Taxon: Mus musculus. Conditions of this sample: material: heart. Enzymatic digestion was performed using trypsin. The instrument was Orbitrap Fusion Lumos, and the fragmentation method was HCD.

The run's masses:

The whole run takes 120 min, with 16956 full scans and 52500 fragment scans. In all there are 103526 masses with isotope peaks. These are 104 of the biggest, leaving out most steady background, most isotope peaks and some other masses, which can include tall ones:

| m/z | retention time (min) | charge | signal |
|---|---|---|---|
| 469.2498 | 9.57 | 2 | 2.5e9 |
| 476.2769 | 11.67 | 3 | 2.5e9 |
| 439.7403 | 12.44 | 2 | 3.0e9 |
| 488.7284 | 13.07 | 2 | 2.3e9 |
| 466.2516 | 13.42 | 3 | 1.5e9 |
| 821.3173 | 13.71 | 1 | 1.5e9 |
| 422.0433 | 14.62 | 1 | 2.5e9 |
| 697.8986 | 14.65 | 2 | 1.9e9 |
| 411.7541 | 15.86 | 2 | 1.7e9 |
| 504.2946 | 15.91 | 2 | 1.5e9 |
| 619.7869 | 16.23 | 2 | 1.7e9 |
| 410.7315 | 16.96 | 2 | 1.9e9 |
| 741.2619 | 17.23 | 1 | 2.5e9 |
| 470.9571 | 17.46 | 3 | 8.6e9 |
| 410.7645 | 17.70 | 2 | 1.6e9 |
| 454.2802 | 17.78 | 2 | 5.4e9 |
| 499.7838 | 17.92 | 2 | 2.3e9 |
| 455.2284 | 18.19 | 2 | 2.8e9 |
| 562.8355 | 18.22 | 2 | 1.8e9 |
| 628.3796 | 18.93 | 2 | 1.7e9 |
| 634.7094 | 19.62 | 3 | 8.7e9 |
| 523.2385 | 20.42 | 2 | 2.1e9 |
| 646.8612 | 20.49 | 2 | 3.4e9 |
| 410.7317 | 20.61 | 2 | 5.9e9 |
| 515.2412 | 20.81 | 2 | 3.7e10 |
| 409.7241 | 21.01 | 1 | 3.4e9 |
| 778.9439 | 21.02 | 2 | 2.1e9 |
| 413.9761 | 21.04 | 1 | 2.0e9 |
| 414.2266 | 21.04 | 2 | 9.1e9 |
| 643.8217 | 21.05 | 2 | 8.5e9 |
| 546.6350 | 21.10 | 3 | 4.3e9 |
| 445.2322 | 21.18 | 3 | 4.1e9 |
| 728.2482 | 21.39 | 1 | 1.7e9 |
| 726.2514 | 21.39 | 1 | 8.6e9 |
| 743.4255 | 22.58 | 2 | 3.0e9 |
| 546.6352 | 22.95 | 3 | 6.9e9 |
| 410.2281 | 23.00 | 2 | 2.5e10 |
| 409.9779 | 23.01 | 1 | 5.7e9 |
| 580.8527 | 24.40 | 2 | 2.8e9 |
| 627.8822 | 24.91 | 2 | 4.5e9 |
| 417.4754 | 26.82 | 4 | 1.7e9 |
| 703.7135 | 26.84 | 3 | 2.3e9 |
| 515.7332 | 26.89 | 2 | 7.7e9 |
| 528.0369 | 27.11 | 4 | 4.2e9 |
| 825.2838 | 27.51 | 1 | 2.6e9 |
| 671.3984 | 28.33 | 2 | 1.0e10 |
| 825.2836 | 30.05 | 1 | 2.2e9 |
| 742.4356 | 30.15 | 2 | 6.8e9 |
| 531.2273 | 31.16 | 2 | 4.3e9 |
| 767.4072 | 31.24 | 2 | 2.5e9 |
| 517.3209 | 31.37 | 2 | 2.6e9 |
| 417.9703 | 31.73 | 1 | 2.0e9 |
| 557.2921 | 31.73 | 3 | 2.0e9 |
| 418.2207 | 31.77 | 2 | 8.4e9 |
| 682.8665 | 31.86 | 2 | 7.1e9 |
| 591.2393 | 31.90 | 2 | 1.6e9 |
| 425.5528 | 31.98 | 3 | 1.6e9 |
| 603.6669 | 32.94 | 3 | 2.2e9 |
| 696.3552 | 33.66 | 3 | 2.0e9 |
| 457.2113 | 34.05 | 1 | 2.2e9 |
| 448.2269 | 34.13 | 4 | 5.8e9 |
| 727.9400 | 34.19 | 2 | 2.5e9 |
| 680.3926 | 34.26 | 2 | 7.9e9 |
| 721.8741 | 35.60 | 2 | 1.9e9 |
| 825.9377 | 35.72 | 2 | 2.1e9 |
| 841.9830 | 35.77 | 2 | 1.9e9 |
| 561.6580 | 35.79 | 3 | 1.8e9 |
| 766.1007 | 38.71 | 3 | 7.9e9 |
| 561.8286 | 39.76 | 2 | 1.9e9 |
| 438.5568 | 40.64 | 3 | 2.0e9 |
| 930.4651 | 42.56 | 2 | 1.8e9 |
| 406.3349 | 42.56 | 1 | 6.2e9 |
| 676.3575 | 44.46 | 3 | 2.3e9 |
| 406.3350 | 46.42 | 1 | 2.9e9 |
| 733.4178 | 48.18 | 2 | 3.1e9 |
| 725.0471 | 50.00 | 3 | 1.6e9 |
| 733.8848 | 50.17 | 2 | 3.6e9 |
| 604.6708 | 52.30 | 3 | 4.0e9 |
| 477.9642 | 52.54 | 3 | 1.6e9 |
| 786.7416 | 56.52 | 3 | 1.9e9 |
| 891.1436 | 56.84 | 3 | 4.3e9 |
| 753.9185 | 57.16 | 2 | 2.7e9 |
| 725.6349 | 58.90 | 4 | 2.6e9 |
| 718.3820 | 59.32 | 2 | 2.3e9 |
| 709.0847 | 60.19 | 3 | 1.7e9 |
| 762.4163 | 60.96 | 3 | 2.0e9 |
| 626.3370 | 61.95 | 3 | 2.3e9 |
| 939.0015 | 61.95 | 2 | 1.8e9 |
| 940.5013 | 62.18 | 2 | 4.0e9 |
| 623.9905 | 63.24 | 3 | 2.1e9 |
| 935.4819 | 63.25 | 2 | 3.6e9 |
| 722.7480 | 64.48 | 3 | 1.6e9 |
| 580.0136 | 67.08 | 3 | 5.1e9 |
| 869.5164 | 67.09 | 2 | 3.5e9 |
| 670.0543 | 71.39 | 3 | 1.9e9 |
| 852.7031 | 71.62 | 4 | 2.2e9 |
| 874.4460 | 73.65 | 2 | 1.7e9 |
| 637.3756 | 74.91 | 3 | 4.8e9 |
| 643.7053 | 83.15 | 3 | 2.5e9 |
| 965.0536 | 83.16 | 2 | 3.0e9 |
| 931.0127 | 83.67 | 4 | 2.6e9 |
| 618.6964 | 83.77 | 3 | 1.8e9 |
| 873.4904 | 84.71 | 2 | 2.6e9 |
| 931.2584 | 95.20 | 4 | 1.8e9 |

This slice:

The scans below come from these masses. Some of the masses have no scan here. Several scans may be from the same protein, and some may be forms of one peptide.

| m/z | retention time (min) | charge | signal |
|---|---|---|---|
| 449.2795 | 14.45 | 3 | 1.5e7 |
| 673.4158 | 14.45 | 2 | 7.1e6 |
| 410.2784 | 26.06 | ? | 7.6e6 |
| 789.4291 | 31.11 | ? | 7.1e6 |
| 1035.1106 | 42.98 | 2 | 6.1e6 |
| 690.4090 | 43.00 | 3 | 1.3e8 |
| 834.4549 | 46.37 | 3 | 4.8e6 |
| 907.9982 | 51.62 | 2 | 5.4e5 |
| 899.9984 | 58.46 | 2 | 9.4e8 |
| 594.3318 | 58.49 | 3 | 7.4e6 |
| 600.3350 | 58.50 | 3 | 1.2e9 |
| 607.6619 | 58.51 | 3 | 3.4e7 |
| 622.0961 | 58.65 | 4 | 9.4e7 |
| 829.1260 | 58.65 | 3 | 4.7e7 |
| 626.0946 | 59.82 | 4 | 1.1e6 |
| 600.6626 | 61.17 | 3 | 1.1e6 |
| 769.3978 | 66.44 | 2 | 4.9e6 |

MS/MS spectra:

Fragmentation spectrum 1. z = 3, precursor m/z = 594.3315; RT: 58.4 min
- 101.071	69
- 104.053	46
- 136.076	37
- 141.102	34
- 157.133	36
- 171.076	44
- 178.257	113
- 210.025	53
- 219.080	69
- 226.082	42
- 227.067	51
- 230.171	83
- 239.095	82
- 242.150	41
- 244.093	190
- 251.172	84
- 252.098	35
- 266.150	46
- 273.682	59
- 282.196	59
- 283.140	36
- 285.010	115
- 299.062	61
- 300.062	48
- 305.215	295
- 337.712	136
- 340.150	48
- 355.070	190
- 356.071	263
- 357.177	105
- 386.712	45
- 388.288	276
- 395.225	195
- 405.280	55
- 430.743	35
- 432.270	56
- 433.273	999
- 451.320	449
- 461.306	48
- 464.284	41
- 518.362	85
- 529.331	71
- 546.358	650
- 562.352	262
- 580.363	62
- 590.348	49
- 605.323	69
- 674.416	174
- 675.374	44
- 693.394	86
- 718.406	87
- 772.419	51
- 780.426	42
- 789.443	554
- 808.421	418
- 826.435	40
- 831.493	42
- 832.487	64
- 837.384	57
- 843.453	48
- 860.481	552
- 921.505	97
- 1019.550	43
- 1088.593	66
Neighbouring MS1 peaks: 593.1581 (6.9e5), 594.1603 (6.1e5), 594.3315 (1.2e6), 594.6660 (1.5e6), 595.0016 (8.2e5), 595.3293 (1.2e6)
Top candidate: [TMTpro]-QIQDAIDME[Dehydrated]K[TMTpro] [0.70]; [TMTpro]-QIQDAID[Dehydrated]MEK[TMTpro] [0.05]; anything else [0.25]
Assigned peaks, taking the likeliest candidate:
* 101.071 = imm. Q
* 104.053 = imm. M
* 242.150 = int IQ
* 244.093 = int QD
* 305.215 = whole tag
* 357.177 = int IQD
* 405.280 = a1
* 433.273 = b1
* 451.320 = y1
* 518.362 = a2
* 529.331 = b2-NH3
* 546.358 = b2
* 562.352 = y2
* 674.416 = b3
* 693.394 = y3
* 772.419 = b4-NH3
* 789.443 = b4
* 808.421 = y4
* 832.487 = a5
* 843.453 = b5-NH3
* 860.481 = b5
* 921.505 = y5
* 1088.593 = b7

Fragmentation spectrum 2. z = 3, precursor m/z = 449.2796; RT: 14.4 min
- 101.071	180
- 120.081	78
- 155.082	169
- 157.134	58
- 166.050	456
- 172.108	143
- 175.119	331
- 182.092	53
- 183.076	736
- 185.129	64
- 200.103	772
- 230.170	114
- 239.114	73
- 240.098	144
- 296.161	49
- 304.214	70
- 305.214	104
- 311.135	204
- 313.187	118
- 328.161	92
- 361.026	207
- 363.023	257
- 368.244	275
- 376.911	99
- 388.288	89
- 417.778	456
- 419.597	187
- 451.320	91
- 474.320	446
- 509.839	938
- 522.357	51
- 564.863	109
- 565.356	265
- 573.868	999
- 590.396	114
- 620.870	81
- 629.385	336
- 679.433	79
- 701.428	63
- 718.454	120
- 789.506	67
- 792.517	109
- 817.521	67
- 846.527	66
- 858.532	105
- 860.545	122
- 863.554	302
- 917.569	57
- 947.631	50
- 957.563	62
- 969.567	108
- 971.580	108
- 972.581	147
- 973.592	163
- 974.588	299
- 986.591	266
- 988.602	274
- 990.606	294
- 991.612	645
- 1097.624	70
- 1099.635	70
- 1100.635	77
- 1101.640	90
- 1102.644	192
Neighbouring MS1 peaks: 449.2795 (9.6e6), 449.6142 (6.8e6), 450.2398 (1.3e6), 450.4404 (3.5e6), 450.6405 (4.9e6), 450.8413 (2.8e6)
Top candidate: AQQALVQK[TMTpro]R [0.99]
Assigned peaks:
* 101.071 = imm. Q
* 157.134 = int AL-CO
* 172.108 = a2
* 175.119 = y1
* 182.092 = b2-H2O
* 183.076 = b2-NH3
* 185.129 = int AL
* 200.103 = b2
* 304.214 = y2++
* 305.214 = whole tag
* 311.135 = b3-NH3
* 313.187 = int QAL
* 328.161 = b3
* 368.244 = y3++
* 417.778 = y4++
* 474.320 = y5++
* 509.839 = y6++
* 565.356 = y7-NH3++
* 573.868 = y7++
* 590.396 = y2-NH3
* 629.385 = y8-NH3++
* 718.454 = y3-NH3
* 817.521 = y4-NH3
* 947.631 = y5

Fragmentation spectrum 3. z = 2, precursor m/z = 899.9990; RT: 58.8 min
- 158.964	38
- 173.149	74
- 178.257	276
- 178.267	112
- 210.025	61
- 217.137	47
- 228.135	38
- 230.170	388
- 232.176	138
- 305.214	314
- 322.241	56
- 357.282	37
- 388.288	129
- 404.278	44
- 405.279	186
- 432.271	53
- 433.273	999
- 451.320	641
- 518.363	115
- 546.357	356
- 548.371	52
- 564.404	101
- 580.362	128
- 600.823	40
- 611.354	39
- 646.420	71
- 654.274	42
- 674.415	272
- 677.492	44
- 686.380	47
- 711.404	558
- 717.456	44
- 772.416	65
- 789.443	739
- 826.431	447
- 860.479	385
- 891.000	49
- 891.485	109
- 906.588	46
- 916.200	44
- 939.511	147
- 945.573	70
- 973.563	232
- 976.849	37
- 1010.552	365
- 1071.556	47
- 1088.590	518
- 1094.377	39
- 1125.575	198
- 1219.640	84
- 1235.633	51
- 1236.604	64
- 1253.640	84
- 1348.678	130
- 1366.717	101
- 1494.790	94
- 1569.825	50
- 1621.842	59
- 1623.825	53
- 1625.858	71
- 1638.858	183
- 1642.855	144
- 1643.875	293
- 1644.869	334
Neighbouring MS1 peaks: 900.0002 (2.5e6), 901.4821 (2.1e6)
Top candidate: [TMTpro]-QIQDAIDMEK[TMTpro] [0.99]
Assigned peaks:
* 305.214 = whole tag
* 405.279 = a1
* 433.273 = b1
* 451.320 = y1
* 518.363 = a2
* 546.357 = b2
* 580.362 = y2
* 646.420 = a3
* 674.415 = b3
* 711.404 = y3
* 772.416 = b4-NH3
* 789.443 = b4
* 826.431 = y4
* 860.479 = b5
* 891.000 = parent-H2O++
* 891.485 = parent-NH3++
* 939.511 = y5
* 945.573 = a6
* 973.563 = b6
* 1010.552 = y6
* 1071.556 = b7-NH3
* 1088.590 = b7
* 1125.575 = y7
* 1219.640 = b8
* 1235.633 = y8-H2O
* 1236.604 = y8-NH3
* 1253.640 = y8
* 1348.678 = b9
* 1366.717 = y9

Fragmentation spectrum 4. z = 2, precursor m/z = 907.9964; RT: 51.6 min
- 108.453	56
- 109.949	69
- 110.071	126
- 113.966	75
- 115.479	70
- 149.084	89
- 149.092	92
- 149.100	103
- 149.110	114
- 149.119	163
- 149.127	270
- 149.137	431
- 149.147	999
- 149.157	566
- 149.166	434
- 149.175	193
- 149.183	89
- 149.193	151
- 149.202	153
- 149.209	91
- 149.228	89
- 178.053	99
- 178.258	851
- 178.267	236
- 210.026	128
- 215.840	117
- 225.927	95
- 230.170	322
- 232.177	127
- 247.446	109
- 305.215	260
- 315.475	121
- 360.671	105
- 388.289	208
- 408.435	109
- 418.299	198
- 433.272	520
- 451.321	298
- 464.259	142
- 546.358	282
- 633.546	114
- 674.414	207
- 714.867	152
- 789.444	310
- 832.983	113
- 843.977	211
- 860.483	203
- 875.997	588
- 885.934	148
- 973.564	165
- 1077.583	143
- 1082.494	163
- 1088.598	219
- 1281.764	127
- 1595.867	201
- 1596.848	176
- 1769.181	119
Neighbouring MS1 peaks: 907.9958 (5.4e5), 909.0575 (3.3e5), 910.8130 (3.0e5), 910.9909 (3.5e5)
Compared with scan 3, this peptide measures about 15.99 Da heavier. The peaks in common include scan 3's b1, b2, b3, b4, b5, b6, b7 and y1.
Top candidate: [TMTpro]-QIQDAIDM[Oxidation]EK[TMTpro] [0.99]
Assigned peaks:
* 305.215 = whole tag
* 433.272 = b1
* 451.321 = y1
* 546.358 = b2
* 674.414 = b3
* 789.444 = b4
* 860.483 = b5
* 875.997 = parent-CH4SO++
* 973.564 = b6
* 1077.583 = y7-CH4SO
* 1088.598 = b7

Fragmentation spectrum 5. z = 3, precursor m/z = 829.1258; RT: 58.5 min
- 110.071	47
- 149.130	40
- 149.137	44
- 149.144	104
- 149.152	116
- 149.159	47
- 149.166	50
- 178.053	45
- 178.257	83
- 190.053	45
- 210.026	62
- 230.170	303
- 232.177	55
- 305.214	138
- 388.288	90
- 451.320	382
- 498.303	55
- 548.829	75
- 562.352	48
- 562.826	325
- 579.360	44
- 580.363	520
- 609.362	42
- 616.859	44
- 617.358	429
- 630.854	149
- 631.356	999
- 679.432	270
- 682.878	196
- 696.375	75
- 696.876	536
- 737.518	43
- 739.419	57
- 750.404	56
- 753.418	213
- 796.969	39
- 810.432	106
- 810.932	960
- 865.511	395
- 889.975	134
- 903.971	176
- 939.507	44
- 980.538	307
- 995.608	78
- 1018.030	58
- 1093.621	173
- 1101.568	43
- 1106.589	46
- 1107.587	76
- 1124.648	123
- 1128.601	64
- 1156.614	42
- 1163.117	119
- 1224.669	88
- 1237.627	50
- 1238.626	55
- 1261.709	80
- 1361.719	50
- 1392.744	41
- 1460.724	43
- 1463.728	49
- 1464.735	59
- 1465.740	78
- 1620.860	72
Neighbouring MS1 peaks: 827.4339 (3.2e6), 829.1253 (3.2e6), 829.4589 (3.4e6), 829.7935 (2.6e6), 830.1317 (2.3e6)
Top candidate: [TMTpro]-K[TMTpro]EEEHMIDWVEK[TMTpro] [0.99]
Assigned peaks:
* 110.071 = imm. H
* 305.214 = whole tag
* 451.320 = y1
* 498.303 = b3++
* 562.352 = y2-H2O
* 562.826 = b4++
* 580.363 = y2
* 631.356 = b5++
* 679.432 = y3
* 696.876 = b6++
* 737.518 = b1
* 753.418 = b7++
* 810.932 = b8++
* 865.511 = y4
* 903.971 = b9++
* 980.538 = y5
* 995.608 = b3
* 1018.030 = b11++
* 1093.621 = y6
* 1124.648 = b4
* 1224.669 = y7
* 1261.709 = b5
* 1361.719 = y8
* 1392.744 = b6
* 1620.860 = b8

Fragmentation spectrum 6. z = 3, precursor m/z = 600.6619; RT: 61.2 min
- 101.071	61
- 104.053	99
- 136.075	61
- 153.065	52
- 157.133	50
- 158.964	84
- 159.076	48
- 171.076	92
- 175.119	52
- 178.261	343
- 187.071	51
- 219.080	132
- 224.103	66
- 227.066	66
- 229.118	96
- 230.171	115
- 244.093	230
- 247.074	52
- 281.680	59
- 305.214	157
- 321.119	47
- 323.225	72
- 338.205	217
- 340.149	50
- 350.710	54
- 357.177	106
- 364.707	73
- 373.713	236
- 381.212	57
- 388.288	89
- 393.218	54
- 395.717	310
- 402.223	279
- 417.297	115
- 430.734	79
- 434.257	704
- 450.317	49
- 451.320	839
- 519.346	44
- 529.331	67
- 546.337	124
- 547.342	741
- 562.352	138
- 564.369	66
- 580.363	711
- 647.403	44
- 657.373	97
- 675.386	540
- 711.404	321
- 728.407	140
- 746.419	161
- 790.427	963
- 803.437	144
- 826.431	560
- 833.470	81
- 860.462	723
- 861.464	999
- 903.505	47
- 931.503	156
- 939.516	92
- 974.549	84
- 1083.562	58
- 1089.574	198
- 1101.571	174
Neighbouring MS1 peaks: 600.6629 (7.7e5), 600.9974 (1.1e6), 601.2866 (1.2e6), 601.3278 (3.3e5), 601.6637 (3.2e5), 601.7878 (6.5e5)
Relative to scan 3, this peptide measures about 0.98 Da heavier. Recurring here: scan 3's y1, y2, y3, y4 and y5. Shifted by that mass: that scan's b1 to 434.257, b2 to 547.342, b4 to 790.427, b5 to 861.464, b6 to 974.549.
Top candidate: [TMTpro]-Q[Deamidated]IQDAIDMEK[TMTpro] [0.99]
Assigned peaks:
* 101.071 = imm. Q
* 104.053 = imm. M
* 159.076 = int DA-CO
* 187.071 = int DA
* 219.080 = int DM-CO
* 229.118 = int ID
* 244.093 = int QD
* 247.074 = int DM
* 281.680 = y2-H2O++
* 305.214 = whole tag
* 357.177 = int IQD
* 434.257 = b1
* 451.320 = y1
* 519.346 = a2
* 529.331 = b2-H2O
* 547.342 = b2
* 562.352 = y2-H2O
* 580.363 = y2
* 647.403 = a3
* 711.404 = y3
* 790.427 = b4
* 826.431 = y4
* 833.470 = a5
* 861.464 = b5
* 939.516 = y5
* 974.549 = b6
* 1089.574 = b7

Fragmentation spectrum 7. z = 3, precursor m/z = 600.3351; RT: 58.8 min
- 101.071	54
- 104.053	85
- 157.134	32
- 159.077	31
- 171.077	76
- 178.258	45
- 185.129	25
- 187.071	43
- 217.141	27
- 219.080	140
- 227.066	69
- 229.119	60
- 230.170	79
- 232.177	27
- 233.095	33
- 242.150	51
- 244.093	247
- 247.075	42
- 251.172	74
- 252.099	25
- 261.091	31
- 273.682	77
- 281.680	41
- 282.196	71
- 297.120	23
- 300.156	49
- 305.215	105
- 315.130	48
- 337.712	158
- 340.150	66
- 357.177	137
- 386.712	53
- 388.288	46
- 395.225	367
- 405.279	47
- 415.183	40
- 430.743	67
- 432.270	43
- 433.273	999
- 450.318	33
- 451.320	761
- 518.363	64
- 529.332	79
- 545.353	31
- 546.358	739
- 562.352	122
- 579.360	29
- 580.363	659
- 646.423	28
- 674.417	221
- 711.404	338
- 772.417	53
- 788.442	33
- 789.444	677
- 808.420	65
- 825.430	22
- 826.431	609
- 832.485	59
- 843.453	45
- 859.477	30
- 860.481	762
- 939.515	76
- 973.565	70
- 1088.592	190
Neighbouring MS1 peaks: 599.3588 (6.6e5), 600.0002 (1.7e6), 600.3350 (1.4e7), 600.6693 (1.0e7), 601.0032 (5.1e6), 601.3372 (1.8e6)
The same neutral mass as scan 3, in a different charge state and at about the same time. Recurring here: that scan's b5, b6, b7, y1, y2, y3, y4 and y5.
Top candidate: [TMTpro]-QIQDAIDMEK[TMTpro] [0.99]
Assigned peaks:
* 101.071 = imm. Q
* 104.053 = imm. M
* 157.134 = int AI-CO
* 159.077 = int DA-CO
* 185.129 = int AI
* 187.071 = int DA
* 219.080 = int DM-CO
* 229.119 = int ID
* 233.095 = int ME-CO
* 242.150 = int IQ
* 244.093 = int QD
* 247.075 = int DM
* 261.091 = int ME
* 281.680 = y2-H2O++
* 300.156 = int DAI
* 305.215 = whole tag
* 315.130 = int QDA
* 357.177 = int IQD
* 405.279 = a1
* 415.183 = int DAID
* 433.273 = b1
* 451.320 = y1
* 518.363 = a2
* 529.332 = b2-NH3
* 546.358 = b2
* 562.352 = y2-H2O
* 580.363 = y2
* 646.423 = a3
* 674.417 = b3
* 711.404 = y3
* 772.417 = b4-NH3
* 789.444 = b4
* 808.420 = y4-H2O
* 826.431 = y4
* 832.485 = a5
* 843.453 = b5-NH3
* 860.481 = b5
* 939.515 = y5
* 973.565 = b6
* 1088.592 = b7

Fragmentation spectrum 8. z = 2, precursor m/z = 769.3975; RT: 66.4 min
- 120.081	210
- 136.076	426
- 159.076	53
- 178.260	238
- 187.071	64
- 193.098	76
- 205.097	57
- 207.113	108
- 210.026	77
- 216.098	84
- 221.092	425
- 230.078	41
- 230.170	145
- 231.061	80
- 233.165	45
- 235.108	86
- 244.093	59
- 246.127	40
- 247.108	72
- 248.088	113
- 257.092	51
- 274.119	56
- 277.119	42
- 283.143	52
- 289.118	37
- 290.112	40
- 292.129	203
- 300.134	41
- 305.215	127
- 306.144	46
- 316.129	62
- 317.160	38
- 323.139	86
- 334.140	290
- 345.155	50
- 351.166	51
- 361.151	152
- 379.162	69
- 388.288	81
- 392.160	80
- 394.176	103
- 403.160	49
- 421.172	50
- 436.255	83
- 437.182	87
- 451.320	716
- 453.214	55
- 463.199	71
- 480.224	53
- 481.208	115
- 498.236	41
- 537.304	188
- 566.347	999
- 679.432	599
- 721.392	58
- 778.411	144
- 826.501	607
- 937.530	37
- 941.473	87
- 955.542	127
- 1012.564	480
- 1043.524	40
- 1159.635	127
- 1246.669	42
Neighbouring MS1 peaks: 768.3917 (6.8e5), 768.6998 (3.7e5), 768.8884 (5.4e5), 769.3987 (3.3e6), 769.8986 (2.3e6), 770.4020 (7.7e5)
Top candidate: YGASFGEFIDK[TMTpro] [0.99]
Assigned peaks:
* 120.081 = imm. F
* 136.076 = imm. Y
* 159.076 = int AS
* 187.071 = int GE
* 193.098 = a2
* 205.097 = int FG
* 207.113 = int SF-CO
* 216.098 = int GAS
* 221.092 = b2
* 235.108 = int SF
* 274.119 = b3-H2O
* 277.119 = int EF
* 292.129 = b3
* 305.215 = whole tag
* 306.144 = int ASF
* 316.129 = int FGE-H2O
* 334.140 = int FGE
* 351.166 = a4
* 361.151 = b4-H2O
* 379.162 = b4
* 421.172 = int SFGE
* 451.320 = y1
* 481.208 = int FGEF
* 566.347 = y2
* 679.432 = y3
* 826.501 = y4
* 937.530 = y5-H2O
* 955.542 = y5
* 1012.564 = y6
* 1159.635 = y7
* 1246.669 = y8

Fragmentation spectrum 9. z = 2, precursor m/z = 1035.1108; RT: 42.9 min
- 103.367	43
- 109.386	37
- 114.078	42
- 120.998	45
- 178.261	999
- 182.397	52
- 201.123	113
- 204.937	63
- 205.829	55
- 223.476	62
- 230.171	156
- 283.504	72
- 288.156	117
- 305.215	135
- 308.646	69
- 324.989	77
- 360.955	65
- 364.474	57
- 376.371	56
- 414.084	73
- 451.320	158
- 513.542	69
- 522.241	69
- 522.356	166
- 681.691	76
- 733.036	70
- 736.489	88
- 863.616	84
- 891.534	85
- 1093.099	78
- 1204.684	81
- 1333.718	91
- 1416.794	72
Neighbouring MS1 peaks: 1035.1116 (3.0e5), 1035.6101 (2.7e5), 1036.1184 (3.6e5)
Top candidate: SISVQQEK[TMTpro]ETIAK[TMTpro] [0.99]
Assigned peaks:
* 201.123 = b2
* 288.156 = b3
* 305.215 = whole tag
* 451.320 = y1
* 522.356 = y2
* 736.489 = y4
* 891.534 = y10++
* 1204.684 = b8
* 1333.718 = b9

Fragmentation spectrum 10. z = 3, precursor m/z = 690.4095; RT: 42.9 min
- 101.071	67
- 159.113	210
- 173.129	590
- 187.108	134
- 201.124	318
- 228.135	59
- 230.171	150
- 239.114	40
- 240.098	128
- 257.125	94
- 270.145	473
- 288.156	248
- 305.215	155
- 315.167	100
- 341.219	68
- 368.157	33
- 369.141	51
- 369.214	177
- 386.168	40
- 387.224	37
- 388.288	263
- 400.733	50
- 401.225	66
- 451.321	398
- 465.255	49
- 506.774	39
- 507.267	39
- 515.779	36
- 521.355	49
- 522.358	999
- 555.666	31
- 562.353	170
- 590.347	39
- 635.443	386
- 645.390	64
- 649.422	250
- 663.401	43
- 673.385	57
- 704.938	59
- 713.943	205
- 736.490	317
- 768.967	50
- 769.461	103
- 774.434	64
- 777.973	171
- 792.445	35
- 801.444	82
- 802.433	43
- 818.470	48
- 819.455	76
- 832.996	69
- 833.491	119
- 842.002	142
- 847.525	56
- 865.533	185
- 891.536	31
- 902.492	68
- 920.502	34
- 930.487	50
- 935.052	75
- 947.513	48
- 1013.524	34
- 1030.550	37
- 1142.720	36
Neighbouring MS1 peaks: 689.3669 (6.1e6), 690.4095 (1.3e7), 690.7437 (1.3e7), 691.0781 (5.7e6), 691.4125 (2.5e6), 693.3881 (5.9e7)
The same neutral mass as scan 9, in a different charge state and at about the same time. Recurring here: scan 9's b2, b3, y1, y2, y4 and y10++.
Top candidate: SISVQQEK[TMTpro]ETIAK[TMTpro] [0.99]
Assigned peaks:
* 101.071 = imm. Q
* 159.113 = int SV-CO
* 173.129 = a2
* 187.108 = int SV
* 201.124 = b2
* 228.135 = int VQ
* 257.125 = int QQ
* 270.145 = b3-H2O
* 288.156 = b3
* 305.215 = whole tag
* 315.167 = int SVQ
* 368.157 = int QQE-H2O
* 369.214 = b4-H2O
* 386.168 = int QQE
* 387.224 = b4
* 451.321 = y1
* 522.358 = y2
* 562.353 = int EK[TMTpro]
* 635.443 = y3
* 645.390 = int K[TMTpro]ET-H2O
* 649.422 = y6++
* 663.401 = int K[TMTpro]ET
* 704.938 = y7-H2O++
* 713.943 = y7++
* 736.490 = y4
* 768.967 = y8-H2O++
* 769.461 = y8-NH3++
* 774.434 = b11++
* 777.973 = y8++
* 792.445 = int EK[TMTpro]ET
* 801.444 = b12-NH3++
* 818.470 = int QQEK[TMTpro]
* 819.455 = int QEK[TMTpro]E
* 832.996 = y9-H2O++
* 833.491 = y9-NH3++
* 842.002 = y9++
* 847.525 = y5-H2O
* 865.533 = y5
* 891.536 = y10++
* 935.052 = y11++

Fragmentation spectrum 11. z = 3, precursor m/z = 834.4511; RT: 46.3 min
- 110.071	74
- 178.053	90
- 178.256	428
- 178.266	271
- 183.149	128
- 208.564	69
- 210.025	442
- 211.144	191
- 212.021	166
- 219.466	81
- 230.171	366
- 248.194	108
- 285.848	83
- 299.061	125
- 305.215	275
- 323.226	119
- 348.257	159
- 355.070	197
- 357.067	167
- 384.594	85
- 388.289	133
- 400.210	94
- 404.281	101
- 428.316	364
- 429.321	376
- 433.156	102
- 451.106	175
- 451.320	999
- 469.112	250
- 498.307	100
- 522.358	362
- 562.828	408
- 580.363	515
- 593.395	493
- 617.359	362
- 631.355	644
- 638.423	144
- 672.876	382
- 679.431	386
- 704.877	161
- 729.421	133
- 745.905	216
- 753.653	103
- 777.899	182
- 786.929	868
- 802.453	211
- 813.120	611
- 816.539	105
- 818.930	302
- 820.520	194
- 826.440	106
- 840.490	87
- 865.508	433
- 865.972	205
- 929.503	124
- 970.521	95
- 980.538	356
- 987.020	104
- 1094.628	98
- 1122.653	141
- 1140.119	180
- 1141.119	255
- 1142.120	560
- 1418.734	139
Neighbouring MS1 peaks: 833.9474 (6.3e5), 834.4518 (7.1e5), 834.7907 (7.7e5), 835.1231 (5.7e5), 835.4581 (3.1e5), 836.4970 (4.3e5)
Relative to scan 5, the neutral mass is about 15.98 Da heavier. The peaks in common include that scan's b3++, b4++, b5++, y1, y2, y3, y4 and y5. Moved by the same mass, divided by the ion's charge: scan 5's b6++ to 704.877, b8++ to 818.930.
Top candidate: [TMTpro]-K[TMTpro]EEEHM[Oxidation]IDWVEK[TMTpro] [0.90]
Assigned peaks:
* 110.071 = imm. H
* 305.215 = whole tag
* 451.320 = y1
* 498.307 = b3++
* 562.828 = b4++
* 580.363 = y2
* 631.355 = b5++
* 679.431 = y3
* 704.877 = b6++
* 813.120 = parent-CH4SO+++
* 818.930 = b8++
* 865.508 = y4
* 980.538 = y5

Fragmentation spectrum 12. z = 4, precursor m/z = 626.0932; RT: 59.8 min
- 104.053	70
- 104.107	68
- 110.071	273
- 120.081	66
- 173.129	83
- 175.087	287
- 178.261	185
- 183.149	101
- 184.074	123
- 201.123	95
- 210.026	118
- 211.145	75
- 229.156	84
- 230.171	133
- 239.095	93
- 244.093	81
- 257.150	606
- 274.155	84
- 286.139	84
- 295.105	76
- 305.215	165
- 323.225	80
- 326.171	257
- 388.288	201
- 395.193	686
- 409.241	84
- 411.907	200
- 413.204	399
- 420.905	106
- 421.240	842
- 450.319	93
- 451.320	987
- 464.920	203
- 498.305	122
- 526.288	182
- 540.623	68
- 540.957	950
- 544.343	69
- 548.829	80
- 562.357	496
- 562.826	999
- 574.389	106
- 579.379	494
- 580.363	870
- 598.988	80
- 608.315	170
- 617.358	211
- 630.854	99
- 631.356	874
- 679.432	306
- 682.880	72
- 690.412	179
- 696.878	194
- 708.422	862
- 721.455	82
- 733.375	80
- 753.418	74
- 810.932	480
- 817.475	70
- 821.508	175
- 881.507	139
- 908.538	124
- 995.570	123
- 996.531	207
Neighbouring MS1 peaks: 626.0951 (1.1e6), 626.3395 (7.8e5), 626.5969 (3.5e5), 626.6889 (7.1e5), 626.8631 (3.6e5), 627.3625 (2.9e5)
The same neutral mass as scan 11, in a different charge state, but 14 min later. A modification may sit on another residue here, which would move the fragments between the two sites. The peaks in common include that scan's b3++, b4++, b5++, y1, y2 and y3.
Top candidate: [TMTpro]-K[TMTpro]EEEHMIDW[Oxidation]VEK[TMTpro] [0.90]
Assigned peaks:
* 104.053 = imm. M
* 110.071 = imm. H
* 305.215 = whole tag
* 421.240 = b5+++
* 451.320 = y1
* 464.920 = b6+++
* 498.305 = b3++
* 540.957 = b8+++
* 562.357 = y2-H2O
* 562.826 = b4++
* 580.363 = y2
* 608.315 = b9+++
* 631.356 = b5++
* 679.432 = y3
* 696.878 = b6++
* 753.418 = b7++
* 810.932 = b8++
* 881.507 = y4
* 996.531 = y5

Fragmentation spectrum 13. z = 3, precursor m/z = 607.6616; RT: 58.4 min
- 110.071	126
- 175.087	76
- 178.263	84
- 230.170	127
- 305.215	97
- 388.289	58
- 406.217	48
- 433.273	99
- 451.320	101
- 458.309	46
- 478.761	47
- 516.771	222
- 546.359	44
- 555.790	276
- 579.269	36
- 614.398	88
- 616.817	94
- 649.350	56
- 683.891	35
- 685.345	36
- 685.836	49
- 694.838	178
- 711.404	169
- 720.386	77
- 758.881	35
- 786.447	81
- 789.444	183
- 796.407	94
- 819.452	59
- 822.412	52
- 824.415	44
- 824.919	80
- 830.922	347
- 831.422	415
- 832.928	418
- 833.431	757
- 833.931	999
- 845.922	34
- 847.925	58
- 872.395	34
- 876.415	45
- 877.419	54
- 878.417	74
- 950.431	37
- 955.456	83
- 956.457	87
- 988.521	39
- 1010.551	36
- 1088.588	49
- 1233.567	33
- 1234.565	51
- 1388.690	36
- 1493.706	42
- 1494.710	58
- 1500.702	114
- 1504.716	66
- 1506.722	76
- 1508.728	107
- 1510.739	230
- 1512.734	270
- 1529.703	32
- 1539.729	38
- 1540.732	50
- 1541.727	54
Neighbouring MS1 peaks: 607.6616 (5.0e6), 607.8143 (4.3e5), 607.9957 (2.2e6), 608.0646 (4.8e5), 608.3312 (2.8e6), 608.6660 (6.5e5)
Top candidate: [TMTpro]-QIQDAIDMEK[TMTpro], carrying a sodium ion in place of a proton (+21.982 Da) at an undetermined site [0.40]; anything else [0.60]
Assigned peaks:
* 305.215 = whole tag
* 433.273 = b1
* 451.320 = y1
* 546.359 = b2
* 711.404 = y3
* 1010.551 = y6

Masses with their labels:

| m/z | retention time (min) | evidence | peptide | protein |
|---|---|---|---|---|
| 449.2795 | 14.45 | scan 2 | AQQALVQK[TMTpro]R | Atp5pb |
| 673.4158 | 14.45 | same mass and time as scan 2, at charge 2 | AQQALVQK[TMTpro]R | Atp5pb |
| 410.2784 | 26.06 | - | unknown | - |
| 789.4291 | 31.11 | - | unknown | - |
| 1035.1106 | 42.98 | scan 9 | SISVQQEK[TMTpro]ETIAK[TMTpro] | Atp5pb |
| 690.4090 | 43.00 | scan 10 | SISVQQEK[TMTpro]ETIAK[TMTpro] | Atp5pb |
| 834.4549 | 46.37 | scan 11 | [TMTpro]-K[TMTpro]EEEHM[Oxidation]IDWVEK[TMTpro] | Atp5pb |
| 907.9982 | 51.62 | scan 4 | [TMTpro]-QIQDAIDM[Oxidation]EK[TMTpro] | Atp5pb |
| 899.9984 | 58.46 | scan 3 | [TMTpro]-QIQDAIDMEK[TMTpro] | Atp5pb |
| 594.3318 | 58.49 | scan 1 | [TMTpro]-QIQDAIDME[Dehydrated]K[TMTpro] (uncertain) | Atp5pb, if the peptide is right |
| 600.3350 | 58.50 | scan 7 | [TMTpro]-QIQDAIDMEK[TMTpro] | Atp5pb |
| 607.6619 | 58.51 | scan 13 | [TMTpro]-QIQDAIDMEK[TMTpro] and a sodium ion in place of a proton (+21.982 Da), position not fixed by the fragments (only a guess) | Atp5pb, if the peptide is right |
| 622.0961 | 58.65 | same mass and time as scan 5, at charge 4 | [TMTpro]-K[TMTpro]EEEHMIDWVEK[TMTpro] | Atp5pb |
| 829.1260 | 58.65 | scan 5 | [TMTpro]-K[TMTpro]EEEHMIDWVEK[TMTpro] | Atp5pb |
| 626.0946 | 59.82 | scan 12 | [TMTpro]-K[TMTpro]EEEHMIDW[Oxidation]VEK[TMTpro] | Atp5pb |
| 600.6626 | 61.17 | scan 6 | [TMTpro]-Q[Deamidated]IQDAIDMEK[TMTpro] | Atp5pb |
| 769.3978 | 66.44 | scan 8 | YGASFGEFIDK[TMTpro] | Atp5pb |

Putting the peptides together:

- Scans 2, 3, 4, 5, 6, 7, 8, 9, 10, 11 and 12: 5 peptides of ATP synthase peripheral stalk subunit b, mitochondrial (Atp5pb, Q9CQQ7). These scans cover residues 116-126, 145-163, 210-221 and 226-238 of its 256 residues. Scans 1 and 13 may belong here too.